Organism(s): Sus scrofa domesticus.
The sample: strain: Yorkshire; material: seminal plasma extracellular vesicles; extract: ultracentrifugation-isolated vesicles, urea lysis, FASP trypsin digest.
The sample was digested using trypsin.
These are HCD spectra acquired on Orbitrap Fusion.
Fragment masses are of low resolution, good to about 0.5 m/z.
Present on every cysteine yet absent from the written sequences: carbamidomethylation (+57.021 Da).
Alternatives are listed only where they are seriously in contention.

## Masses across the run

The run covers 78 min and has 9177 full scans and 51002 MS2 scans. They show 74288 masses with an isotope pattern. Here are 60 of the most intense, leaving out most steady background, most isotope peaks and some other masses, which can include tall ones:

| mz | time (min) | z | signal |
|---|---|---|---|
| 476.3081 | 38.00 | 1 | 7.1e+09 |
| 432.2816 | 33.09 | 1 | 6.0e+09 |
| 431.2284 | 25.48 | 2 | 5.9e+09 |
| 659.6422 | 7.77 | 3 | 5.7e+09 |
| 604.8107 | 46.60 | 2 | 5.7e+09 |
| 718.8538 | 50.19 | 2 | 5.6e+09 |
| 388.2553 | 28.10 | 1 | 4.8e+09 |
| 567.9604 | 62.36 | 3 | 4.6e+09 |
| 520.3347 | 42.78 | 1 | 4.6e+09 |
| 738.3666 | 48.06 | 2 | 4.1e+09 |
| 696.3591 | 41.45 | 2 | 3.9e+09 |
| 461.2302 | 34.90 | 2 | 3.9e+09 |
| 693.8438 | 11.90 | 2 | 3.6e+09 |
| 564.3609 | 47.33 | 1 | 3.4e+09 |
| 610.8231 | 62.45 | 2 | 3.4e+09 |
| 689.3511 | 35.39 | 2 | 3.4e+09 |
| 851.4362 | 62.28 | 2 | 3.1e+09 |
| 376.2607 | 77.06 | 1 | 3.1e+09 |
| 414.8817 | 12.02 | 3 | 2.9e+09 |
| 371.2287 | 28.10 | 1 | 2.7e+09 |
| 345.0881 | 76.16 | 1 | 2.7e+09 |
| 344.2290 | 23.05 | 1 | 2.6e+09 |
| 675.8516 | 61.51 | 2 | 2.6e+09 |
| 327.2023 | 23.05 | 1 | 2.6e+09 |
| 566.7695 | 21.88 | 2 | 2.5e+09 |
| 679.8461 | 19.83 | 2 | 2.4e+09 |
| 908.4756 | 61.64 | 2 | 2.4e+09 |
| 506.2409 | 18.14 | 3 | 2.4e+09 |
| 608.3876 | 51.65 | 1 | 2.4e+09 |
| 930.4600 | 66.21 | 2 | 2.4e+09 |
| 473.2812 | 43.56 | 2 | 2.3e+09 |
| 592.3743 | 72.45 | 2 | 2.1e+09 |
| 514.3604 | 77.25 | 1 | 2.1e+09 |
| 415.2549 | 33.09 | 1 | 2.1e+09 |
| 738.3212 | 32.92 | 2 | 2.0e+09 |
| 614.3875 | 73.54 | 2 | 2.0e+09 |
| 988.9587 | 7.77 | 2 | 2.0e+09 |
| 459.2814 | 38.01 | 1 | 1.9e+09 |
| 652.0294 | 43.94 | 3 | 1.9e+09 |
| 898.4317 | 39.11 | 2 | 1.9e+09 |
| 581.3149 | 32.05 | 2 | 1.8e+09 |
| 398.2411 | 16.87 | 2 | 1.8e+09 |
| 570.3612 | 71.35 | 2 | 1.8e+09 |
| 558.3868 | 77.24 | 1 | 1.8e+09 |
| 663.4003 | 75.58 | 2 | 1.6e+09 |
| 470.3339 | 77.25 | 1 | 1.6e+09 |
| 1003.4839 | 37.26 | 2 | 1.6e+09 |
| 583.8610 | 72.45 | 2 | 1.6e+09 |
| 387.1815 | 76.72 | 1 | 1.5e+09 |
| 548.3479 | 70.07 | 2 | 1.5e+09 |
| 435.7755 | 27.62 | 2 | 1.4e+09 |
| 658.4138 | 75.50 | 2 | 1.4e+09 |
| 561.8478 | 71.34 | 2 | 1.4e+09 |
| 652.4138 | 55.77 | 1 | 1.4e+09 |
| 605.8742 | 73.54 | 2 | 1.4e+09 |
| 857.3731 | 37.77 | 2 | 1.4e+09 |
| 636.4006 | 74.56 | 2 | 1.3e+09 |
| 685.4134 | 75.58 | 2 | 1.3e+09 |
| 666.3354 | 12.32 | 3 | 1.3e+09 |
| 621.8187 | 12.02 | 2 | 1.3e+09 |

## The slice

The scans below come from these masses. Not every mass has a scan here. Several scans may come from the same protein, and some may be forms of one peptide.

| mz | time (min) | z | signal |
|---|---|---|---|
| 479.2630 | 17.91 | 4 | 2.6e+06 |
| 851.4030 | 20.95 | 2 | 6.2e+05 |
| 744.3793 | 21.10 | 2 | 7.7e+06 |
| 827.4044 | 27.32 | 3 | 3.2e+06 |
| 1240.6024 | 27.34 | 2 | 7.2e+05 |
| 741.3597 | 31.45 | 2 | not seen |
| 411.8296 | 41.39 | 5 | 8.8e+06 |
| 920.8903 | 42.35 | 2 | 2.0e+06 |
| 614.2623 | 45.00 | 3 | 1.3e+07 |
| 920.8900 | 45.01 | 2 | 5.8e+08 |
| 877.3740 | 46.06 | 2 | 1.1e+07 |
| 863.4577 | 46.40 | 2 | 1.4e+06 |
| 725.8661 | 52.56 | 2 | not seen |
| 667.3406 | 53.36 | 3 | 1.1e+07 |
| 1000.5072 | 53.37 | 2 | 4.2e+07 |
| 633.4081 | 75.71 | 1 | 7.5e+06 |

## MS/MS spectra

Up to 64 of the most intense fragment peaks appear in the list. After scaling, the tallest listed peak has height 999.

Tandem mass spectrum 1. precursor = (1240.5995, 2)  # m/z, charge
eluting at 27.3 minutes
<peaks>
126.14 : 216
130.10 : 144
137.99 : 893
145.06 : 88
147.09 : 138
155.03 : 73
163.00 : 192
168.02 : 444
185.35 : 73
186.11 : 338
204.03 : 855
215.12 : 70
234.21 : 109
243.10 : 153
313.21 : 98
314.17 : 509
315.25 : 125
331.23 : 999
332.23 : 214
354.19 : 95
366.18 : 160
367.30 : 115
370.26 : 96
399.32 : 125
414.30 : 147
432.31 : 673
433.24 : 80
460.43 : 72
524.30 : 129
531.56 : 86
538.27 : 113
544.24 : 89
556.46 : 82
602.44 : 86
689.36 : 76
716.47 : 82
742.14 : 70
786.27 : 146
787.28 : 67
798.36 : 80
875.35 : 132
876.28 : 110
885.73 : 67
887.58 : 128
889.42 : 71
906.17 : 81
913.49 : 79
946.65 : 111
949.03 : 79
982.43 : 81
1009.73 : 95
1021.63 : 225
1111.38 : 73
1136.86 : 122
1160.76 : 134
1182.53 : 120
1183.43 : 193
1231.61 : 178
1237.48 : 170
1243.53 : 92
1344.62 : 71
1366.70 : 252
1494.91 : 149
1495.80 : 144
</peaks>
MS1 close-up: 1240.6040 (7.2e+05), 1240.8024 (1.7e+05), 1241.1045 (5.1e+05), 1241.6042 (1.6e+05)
Peak assignments: 130.10 -> y1-NH3 | 147.09 -> y1 | 215.12 -> a2 | 234.21 -> y2 | 243.10 -> b2 | 313.21 -> y3-H2O | 314.17 -> b3 | 331.23 -> y3 | 399.32 -> a4 | 414.30 -> y4-H2O | 432.31 -> y4 | 433.24 -> y4 13C | 531.56 -> y5 | 538.27 -> b5-H2O | 556.46 -> b5 | 602.44 -> y6 | 689.36 -> y7 | 786.27 -> b7 | 787.28 -> b7 13C | 887.58 -> b8 | 1021.63 -> y11 | 1231.61 -> precursor-H2O²⁺ | 1237.48 -> y13 | 1243.53 -> b11 | 1344.62 -> b12 | 1366.70 -> y14 | 1494.91 -> y15 | 1495.80 -> y15 13C
Ranked matches:
1. LEAIEDDTVKETDSSSASAVTPSK - 0.99

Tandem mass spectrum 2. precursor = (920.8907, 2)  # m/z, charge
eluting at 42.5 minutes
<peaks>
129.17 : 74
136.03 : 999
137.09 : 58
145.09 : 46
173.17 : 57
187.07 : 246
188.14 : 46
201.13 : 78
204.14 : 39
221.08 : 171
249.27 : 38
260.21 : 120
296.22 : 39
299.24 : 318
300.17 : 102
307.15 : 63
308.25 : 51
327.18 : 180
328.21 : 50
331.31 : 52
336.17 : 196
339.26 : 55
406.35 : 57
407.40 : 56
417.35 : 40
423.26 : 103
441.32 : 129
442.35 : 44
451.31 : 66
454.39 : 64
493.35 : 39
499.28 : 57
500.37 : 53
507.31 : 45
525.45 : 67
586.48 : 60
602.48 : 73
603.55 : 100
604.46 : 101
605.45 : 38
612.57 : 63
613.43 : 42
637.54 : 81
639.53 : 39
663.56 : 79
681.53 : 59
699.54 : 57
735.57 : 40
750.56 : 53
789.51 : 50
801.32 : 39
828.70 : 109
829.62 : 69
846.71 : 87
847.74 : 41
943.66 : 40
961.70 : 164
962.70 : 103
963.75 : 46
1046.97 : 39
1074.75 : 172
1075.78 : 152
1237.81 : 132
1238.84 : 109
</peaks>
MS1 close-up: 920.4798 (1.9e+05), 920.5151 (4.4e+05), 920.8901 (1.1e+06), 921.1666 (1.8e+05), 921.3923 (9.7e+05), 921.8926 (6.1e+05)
Peak assignments: 136.03 -> imm. Y | 173.17 -> b2 | 221.08 -> y2 | 260.21 -> y3-H2O | 339.26 -> a4 | 423.26 -> y4-H2O | 441.32 -> y4 | 442.35 -> y4 13C | 454.39 -> b5 | 507.31 -> b6-H2O | 525.45 -> b6 | 586.48 -> y5-H2O | 604.46 -> y5 | 605.45 -> y5 13C | 612.57 -> b7 | 681.53 -> b8-H2O | 699.54 -> b8 | 828.70 -> b9-H2O | 829.62 -> b9-H2O 13C | 846.71 -> b9 | 847.74 -> b9 13C | 943.66 -> b10-H2O | 961.70 -> b10 | 962.70 -> b10 13C | 1074.75 -> b11 | 1237.81 -> b12 | 1238.84 -> b12 13C
Ranked matches:
1. TAGHSASSFDIYYYGDS - 0.99

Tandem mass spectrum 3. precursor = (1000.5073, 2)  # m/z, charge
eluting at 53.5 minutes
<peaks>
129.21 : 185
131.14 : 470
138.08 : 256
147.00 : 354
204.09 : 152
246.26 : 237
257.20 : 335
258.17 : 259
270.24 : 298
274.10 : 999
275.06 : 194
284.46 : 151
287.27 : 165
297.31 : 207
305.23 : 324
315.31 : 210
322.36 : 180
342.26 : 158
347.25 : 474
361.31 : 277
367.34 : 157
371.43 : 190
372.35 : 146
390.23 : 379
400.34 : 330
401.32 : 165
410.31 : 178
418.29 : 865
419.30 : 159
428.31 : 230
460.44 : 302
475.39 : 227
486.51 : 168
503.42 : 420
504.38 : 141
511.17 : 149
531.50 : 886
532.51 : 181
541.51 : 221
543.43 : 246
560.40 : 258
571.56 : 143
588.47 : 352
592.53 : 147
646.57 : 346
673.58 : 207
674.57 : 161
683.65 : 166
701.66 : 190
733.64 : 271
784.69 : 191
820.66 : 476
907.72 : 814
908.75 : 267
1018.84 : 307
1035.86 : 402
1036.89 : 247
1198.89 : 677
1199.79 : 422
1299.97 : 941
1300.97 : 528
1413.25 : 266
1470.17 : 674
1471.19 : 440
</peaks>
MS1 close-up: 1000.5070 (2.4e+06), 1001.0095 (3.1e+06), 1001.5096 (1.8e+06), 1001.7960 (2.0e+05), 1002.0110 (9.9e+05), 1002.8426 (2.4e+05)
Peak assignments: 129.21 -> y1-H2O | 147.00 -> y1 | 246.26 -> a2 | 274.10 -> b2 | 347.25 -> y3 | 361.31 -> b3 | 400.34 -> b4-H2O | 418.29 -> b4 | 419.30 -> b4 13C | 460.44 -> y4 | 503.42 -> a5 | 531.50 -> y5 or b5 | 560.40 -> a6 | 588.47 -> b6 | 646.57 -> y6 | 673.58 -> a7 | 683.65 -> b7-H2O | 701.66 -> b7 | 733.64 -> y7 | 784.69 -> b8-H2O | 820.66 -> y8 | 907.72 -> y9 | 908.75 -> y9 13C | 1035.86 -> y10 | 1036.89 -> y10 13C | 1198.89 -> y11 | 1199.79 -> y11 13C | 1299.97 -> y12 | 1300.97 -> y12 13C | 1470.17 -> y14 | 1471.19 -> y14 13C
Ranked matches:
1. LCSGIGLTYQSSSN[Deamidated]ALSIK - 0.95

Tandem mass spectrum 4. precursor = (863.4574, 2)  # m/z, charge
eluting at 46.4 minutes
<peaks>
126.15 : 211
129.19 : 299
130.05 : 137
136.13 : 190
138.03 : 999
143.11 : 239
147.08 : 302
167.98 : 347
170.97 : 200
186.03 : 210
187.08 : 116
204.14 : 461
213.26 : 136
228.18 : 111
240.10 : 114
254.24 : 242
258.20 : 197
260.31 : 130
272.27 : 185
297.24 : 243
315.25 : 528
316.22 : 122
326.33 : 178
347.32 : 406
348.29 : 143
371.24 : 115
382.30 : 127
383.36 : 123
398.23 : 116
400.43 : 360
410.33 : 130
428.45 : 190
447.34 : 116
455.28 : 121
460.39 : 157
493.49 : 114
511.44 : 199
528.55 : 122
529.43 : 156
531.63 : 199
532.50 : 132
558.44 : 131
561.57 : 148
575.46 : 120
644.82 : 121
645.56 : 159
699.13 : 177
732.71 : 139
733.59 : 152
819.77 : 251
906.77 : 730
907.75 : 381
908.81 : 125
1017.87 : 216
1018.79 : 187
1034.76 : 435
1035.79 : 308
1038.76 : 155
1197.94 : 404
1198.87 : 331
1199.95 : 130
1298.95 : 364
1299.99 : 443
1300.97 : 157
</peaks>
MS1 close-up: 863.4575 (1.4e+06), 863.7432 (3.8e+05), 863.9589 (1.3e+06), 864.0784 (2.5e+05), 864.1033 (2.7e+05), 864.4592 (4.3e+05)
Compared with scan 3, the neutral mass is about 274.10 Da lighter. The peaks in common include that scan's y1, y3 and y4.
Peak assignments: 136.13 -> imm. Y | 147.08 -> y1 | 258.20 -> b3 | 260.31 -> y2 | 315.25 -> b4 | 347.32 -> y3 | 400.43 -> a5 | 428.45 -> b5 | 460.39 -> y4 | 511.44 -> b6-H2O | 529.43 -> b6 | 531.63 -> y5 | 645.56 -> y6 | 732.71 -> y7 | 819.77 -> y8 | 906.77 -> y9 | 1017.87 -> y10-NH3 | 1034.76 -> y10 | 1035.79 -> y10 13C | 1197.94 -> y11 | 1198.87 -> y11 13C | 1298.95 -> y12
Ranked matches:
1. SGIGLTYQSSSNALSIK - 0.99

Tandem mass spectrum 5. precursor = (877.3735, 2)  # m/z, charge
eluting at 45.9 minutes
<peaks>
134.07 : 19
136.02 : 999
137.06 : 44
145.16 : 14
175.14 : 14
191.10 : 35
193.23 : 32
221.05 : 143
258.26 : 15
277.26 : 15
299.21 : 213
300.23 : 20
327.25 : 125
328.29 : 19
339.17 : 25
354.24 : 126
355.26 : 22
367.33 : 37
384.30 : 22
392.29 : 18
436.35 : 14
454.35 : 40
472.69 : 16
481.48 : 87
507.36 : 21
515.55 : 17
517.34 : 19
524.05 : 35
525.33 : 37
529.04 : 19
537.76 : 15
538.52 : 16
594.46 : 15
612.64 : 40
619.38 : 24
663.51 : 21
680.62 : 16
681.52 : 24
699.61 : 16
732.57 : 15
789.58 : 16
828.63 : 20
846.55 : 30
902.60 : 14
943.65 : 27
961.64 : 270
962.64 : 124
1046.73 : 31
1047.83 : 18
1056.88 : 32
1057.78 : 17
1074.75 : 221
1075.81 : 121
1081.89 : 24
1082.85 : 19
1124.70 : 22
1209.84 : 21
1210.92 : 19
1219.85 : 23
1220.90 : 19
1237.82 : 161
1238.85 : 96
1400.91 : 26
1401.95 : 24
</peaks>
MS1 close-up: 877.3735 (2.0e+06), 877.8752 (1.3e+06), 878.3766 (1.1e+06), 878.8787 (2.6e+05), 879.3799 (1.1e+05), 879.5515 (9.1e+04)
Compared with scan 2, the neutral mass is about 87.03 Da lighter. Recurring here: scan 2's b5, b6, b7, b9, b10, b11 and b12. Moved by the same mass: scan 2's y4 to 354.24 (y3 here).
Peak assignments: 136.02 -> imm. Y | 191.10 -> y2 | 339.17 -> a4 | 354.24 -> y3 | 355.26 -> y3 13C | 367.33 -> b4 | 454.35 -> b5 | 481.48 -> b10²⁺ | 507.36 -> b6-H2O | 525.33 -> b6 | 612.64 -> b7 | 681.52 -> b8-H2O | 846.55 -> b9 | 943.65 -> b10-H2O | 961.64 -> b10 | 962.64 -> b10 13C | 1046.73 -> a11 | 1074.75 -> b11 | 1075.81 -> b11 13C | 1124.70 -> y9-H2O | 1209.84 -> a12 | 1219.85 -> b12-H2O | 1220.90 -> b12-H2O 13C | 1237.82 -> b12 | 1238.85 -> b12 13C | 1400.91 -> b13 | 1401.95 -> b13 13C
Ranked matches:
1. TAGHSASSFDIYYYGD - 0.99

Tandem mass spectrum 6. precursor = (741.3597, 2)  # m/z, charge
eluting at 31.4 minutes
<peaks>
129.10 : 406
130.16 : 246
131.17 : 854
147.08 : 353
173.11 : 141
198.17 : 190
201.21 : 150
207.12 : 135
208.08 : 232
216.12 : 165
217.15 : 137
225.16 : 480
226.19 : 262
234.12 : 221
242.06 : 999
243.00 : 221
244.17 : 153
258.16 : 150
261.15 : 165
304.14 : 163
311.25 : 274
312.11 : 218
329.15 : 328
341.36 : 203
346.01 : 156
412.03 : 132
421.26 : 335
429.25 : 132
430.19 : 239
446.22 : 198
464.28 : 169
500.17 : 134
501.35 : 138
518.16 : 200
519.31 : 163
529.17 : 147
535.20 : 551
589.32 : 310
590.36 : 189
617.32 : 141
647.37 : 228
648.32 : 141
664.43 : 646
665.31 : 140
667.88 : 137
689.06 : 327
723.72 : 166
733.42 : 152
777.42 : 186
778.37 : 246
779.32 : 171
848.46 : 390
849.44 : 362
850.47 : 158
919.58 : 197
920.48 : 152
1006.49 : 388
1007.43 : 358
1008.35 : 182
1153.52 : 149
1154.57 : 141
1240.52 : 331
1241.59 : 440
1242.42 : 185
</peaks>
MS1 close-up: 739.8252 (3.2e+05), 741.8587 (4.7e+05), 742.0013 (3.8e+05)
Peak assignments: 129.10 -> y1-H2O | 147.08 -> y1 | 225.16 -> b2-NH3 | 242.06 -> b2 | 261.15 -> y2 | 311.25 -> b3-H2O | 329.15 -> b3 | 421.26 -> y3 | 518.16 -> y4-NH3 | 535.20 -> y4 | 617.32 -> b6-NH3 | 664.43 -> y5 | 665.31 -> y5 13C | 777.42 -> y6 | 848.46 -> y7 | 919.58 -> y8 | 1006.49 -> y9 | 1153.52 -> y10 | 1240.52 -> y11
Ranked matches:
1. LQSFSAAIENCNK - 0.99

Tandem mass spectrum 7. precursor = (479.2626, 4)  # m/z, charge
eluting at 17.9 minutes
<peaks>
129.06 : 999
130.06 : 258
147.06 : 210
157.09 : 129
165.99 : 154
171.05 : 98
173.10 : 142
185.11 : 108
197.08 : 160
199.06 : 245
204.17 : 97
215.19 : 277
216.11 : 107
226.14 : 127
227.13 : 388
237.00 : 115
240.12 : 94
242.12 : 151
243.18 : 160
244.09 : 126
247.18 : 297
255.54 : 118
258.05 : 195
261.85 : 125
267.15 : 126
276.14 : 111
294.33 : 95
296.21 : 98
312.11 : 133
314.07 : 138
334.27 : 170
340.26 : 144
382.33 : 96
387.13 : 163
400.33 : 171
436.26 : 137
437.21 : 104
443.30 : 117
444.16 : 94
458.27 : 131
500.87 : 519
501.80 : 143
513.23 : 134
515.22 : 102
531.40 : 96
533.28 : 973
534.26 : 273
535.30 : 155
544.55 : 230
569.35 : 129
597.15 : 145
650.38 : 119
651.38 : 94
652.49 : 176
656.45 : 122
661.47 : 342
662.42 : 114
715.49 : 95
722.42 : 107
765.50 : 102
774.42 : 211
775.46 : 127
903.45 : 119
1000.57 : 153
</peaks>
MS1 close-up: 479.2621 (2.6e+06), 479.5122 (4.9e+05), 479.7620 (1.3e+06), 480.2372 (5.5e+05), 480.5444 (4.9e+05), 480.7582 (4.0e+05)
Peak assignments: 129.06 -> b2²⁺ or y1-H2O | 147.06 -> y1 | 267.15 -> y4²⁺ | 276.14 -> y2 | 436.26 -> y3 | 500.87 -> y8²⁺ | 533.28 -> y4 | 534.26 -> y4 13C | 544.55 -> y9²⁺ | 569.35 -> b5-NH3 | 661.47 -> y5 | 662.42 -> y5 13C | 774.42 -> y6 | 775.46 -> y6 13C | 903.45 -> y7 | 1000.57 -> y8
Ranked matches:
1. KKPTMQLSPEIKPCEK - 0.99

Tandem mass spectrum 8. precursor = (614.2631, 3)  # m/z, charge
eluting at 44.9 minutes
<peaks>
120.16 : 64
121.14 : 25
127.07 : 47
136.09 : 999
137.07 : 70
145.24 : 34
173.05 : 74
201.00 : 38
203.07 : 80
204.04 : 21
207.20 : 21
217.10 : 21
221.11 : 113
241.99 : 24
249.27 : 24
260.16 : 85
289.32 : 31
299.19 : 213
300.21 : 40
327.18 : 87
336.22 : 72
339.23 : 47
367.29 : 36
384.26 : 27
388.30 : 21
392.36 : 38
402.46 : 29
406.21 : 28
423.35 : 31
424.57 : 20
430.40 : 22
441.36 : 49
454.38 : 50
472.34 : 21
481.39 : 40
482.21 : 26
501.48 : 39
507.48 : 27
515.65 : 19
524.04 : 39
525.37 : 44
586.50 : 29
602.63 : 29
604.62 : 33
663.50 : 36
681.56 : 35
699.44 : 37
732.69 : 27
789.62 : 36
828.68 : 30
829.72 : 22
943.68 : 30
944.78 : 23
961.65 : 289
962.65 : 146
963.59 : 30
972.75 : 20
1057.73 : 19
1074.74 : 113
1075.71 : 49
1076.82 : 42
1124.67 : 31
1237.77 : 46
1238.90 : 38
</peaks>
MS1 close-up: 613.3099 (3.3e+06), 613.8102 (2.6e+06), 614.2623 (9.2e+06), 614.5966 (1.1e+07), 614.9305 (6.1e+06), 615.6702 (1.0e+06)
Same neutral mass as scan 2, at another charge, but 2 min later. Shared peaks include that scan's b5, b6, b8, b10, b11, b12, y2 and y4.
Peak assignments: 120.16 -> imm. F | 136.09 -> imm. Y | 145.24 -> a2 | 221.11 -> y2 | 260.16 -> y3-H2O | 367.29 -> b4 | 423.35 -> y4-H2O | 441.36 -> y4 | 454.38 -> b5 | 481.39 -> b10²⁺ | 507.48 -> b6-H2O | 525.37 -> b6 | 699.44 -> b8 | 961.65 -> b10 | 962.65 -> b10 13C | 1074.74 -> b11 | 1075.71 -> b11 13C | 1237.77 -> b12 | 1238.90 -> b12 13C
Ranked matches:
1. TAGHSASSFDIYYYGDS - 0.99

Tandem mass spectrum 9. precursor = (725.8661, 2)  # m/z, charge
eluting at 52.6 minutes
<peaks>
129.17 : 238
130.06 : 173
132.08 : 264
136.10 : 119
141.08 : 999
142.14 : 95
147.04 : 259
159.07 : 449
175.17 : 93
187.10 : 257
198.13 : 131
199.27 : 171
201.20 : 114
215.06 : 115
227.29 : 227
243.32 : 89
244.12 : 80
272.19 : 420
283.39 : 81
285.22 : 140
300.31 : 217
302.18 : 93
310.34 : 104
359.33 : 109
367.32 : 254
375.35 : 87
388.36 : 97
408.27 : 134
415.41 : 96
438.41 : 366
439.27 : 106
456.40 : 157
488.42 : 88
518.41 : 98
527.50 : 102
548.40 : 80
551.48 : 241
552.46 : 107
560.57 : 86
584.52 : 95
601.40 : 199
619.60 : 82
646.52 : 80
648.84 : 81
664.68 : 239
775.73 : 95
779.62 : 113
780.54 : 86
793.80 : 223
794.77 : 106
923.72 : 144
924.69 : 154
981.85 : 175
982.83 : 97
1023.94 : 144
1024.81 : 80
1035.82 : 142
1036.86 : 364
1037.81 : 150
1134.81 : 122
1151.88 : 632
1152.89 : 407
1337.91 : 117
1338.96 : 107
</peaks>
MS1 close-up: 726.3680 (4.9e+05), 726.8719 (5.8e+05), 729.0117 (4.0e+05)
Peak assignments: 129.17 -> y1-H2O | 136.10 -> imm. Y | 159.07 -> imm. W | 272.19 -> a2 | 300.31 -> b2 | 310.34 -> y2 | 367.32 -> y3 | 415.41 -> b3 | 438.41 -> y4 | 439.27 -> y4 13C | 551.48 -> y5 | 552.46 -> y5 13C | 646.52 -> y6-H2O | 664.68 -> y6 | 793.80 -> y7 | 794.77 -> y7 13C | 1036.86 -> y9 | 1037.81 -> y9 13C | 1151.88 -> y10 | 1152.89 -> y10 13C | 1337.91 -> y11 | 1338.96 -> y11 13C
Ranked matches:
1. IWDNEELLAGYK - 0.99

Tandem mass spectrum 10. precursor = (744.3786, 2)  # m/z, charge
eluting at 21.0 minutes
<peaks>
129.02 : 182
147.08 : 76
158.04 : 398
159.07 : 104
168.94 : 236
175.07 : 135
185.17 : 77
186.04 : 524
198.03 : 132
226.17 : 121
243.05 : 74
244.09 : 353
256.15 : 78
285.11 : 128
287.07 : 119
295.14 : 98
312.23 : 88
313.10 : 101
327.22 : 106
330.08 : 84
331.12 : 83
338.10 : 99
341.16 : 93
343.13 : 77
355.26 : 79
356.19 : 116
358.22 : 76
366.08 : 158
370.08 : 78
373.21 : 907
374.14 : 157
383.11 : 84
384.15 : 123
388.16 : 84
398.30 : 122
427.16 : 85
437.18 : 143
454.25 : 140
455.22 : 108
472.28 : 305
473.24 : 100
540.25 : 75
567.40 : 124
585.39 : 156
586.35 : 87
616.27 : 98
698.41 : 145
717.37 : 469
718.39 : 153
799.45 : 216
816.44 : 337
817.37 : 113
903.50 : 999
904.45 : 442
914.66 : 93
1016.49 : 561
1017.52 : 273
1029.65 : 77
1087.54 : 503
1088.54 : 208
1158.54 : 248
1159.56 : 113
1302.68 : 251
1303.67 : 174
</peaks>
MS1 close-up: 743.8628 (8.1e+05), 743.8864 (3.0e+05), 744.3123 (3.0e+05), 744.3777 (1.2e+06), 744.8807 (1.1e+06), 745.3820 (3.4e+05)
Peak assignments: 158.04 -> a2 | 175.07 -> y1 | 186.04 -> b2 | 226.17 -> b3-NH3 | 243.05 -> b3 | 312.23 -> b4-H2O | 313.10 -> b4-NH3 | 330.08 -> b4 | 355.26 -> y3-H2O | 356.19 -> y3-NH3 | 373.21 -> y3 | 374.14 -> y3 13C | 383.11 -> b5-H2O | 384.15 -> b5-NH3 | 454.25 -> b6-H2O | 472.28 -> b6 | 473.24 -> b6 13C | 567.40 -> b7-H2O | 585.39 -> b7 | 616.27 -> y5 | 717.37 -> y6 | 718.39 -> y6 13C | 799.45 -> y7-NH3 | 816.44 -> y7 | 817.37 -> y7 13C | 903.50 -> y8 | 904.45 -> y8 13C | 1016.49 -> y9 | 1017.52 -> y9 13C | 1087.54 -> y10 | 1088.54 -> y10 13C | 1158.54 -> y11 | 1159.56 -> y11 13C | 1302.68 -> y13 | 1303.67 -> y13 13C
Ranked matches:
1. GQGSAALSVTQDPTR - 0.99

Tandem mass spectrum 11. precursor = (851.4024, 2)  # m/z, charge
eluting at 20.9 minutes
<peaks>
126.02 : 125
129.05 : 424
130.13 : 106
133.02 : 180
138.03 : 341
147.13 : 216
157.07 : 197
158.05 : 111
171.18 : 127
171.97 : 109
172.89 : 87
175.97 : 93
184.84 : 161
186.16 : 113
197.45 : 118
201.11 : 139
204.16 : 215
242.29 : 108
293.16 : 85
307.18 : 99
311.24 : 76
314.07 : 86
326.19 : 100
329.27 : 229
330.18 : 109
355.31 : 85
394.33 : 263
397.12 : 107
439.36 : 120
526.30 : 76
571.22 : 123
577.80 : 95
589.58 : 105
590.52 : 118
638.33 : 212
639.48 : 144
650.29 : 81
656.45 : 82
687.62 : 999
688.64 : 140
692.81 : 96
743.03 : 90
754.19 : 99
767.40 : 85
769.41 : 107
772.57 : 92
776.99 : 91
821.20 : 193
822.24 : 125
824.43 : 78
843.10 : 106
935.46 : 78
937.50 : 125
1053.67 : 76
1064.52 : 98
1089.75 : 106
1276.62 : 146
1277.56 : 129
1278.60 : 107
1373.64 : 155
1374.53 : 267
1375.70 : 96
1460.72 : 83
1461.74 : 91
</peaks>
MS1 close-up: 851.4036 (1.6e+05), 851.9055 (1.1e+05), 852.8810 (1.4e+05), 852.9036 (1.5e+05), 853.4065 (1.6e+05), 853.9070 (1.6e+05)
Peak assignments: 129.05 -> y1-H2O | 147.13 -> y1 | 242.29 -> b2 | 307.18 -> y2 | 311.24 -> b3-H2O | 329.27 -> b3 | 394.33 -> y3 | 590.52 -> y11²⁺ | 638.33 -> b6 | 650.29 -> y5-NH3 | 687.62 -> y13²⁺ | 767.40 -> b7 | 824.43 -> b8 | 935.46 -> y9 | 1064.52 -> y10 | 1276.62 -> y12 | 1277.56 -> y12 13C | 1373.64 -> y13 | 1460.72 -> y14 | 1461.74 -> y14 13C
Ranked matches:
1. KLSPPDEGGPGCLSCK - 0.99

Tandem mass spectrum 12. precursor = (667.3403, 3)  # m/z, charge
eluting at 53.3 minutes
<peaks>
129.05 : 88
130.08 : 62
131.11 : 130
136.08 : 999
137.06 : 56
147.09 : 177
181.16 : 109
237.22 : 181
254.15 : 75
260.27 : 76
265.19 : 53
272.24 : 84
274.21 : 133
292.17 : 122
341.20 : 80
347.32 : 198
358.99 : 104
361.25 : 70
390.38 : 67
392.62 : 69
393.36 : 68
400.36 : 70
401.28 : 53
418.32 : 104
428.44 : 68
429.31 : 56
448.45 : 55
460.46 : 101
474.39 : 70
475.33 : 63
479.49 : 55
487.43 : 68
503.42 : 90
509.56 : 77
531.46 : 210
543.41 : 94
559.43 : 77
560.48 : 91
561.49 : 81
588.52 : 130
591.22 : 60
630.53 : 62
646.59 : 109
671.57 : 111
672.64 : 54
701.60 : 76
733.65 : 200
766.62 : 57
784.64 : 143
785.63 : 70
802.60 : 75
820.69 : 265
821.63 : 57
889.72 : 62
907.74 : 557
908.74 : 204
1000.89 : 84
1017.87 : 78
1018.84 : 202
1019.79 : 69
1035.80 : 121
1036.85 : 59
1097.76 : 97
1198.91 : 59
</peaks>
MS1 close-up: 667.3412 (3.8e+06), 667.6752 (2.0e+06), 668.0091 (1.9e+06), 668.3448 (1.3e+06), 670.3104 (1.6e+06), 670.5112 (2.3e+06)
The same neutral mass as scan 3, at another charge and at about the same time. Shared peaks include that scan's y1, y3, y4, y6, y7, y9, y10 and y11.
Peak assignments: 136.08 -> imm. Y | 147.09 -> y1 | 260.27 -> y2 | 274.21 -> b2 | 347.32 -> y3 | 361.25 -> b3 | 390.38 -> a4 | 400.36 -> b4-H2O | 418.32 -> b4 | 460.46 -> y4 | 474.39 -> b9-H2O²⁺ | 503.42 -> a5 | 509.56 -> y10-H2O²⁺ | 531.46 -> y5 or b5 | 560.48 -> a6 | 588.52 -> b6 | 646.59 -> y6 | 701.60 -> b7 | 733.65 -> y7 | 784.64 -> b8-H2O | 785.63 -> b8-H2O 13C | 820.69 -> y8 or y16²⁺ | 889.72 -> y9-H2O | 907.74 -> y9 | 908.74 -> y9 13C | 1035.80 -> y10 | 1036.85 -> y10 13C | 1198.91 -> y11
Ranked matches:
1. LCSGIGLTYQSSSN[Deamidated]ALSIK - 0.98

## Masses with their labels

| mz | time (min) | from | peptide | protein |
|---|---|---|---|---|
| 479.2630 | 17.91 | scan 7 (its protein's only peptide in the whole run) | KKPTMQLSPEIKPCEK | WAP domain-containing protein (A0A8D1D1L5) (rests on one peptide) |
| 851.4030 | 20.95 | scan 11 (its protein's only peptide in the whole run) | KLSPPDEGGPGCLSCK | HRAS (rests on one peptide) |
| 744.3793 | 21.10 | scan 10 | GQGSAALSVTQDPTR | 3-hydroxyanthranilate 3,4-dioxygenase (A0A4X1SPG1) |
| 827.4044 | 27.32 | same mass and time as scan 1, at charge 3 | LEAIEDDTVKETDSSSASAVTPSK | USP14 |
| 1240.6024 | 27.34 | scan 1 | LEAIEDDTVKETDSSSASAVTPSK | USP14 |
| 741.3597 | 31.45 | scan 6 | LQSFSAAIENCNK | peptidylprolyl isomerase (A0A8D1LK55) |
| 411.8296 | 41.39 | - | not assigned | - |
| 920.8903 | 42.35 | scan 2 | TAGHSASSFDIYYYGDS | Carbohydrate-binding protein AQN-1 (P26322) |
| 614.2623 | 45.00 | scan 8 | TAGHSASSFDIYYYGDS | Carbohydrate-binding protein AQN-1 (P26322) |
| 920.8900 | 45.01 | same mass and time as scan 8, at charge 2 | TAGHSASSFDIYYYGDS | Carbohydrate-binding protein AQN-1 (P26322) |
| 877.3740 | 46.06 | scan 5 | TAGHSASSFDIYYYGD | Carbohydrate-binding protein AQN-1 (P26322) |
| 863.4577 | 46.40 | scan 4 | SGIGLTYQSSSNALSIK | Carbohydrate-binding protein AQN-1 (P26322) |
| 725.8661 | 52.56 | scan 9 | IWDNEELLAGYK | NARS1 |
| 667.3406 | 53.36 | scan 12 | LCSGIGLTYQSSSN[Deamidated]ALSIK | Carbohydrate-binding protein AQN-1 (P26322) |
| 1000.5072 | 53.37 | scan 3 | LCSGIGLTYQSSSN[Deamidated]ALSIK | Carbohydrate-binding protein AQN-1 (P26322) |
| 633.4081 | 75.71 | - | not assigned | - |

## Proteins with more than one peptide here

- Scans 2, 3, 4, 5, 8 and 12: 4 peptides of Carbohydrate-binding protein AQN-1 (P26322). These scans cover residues 73-91 and 95-111 of its 111 residues.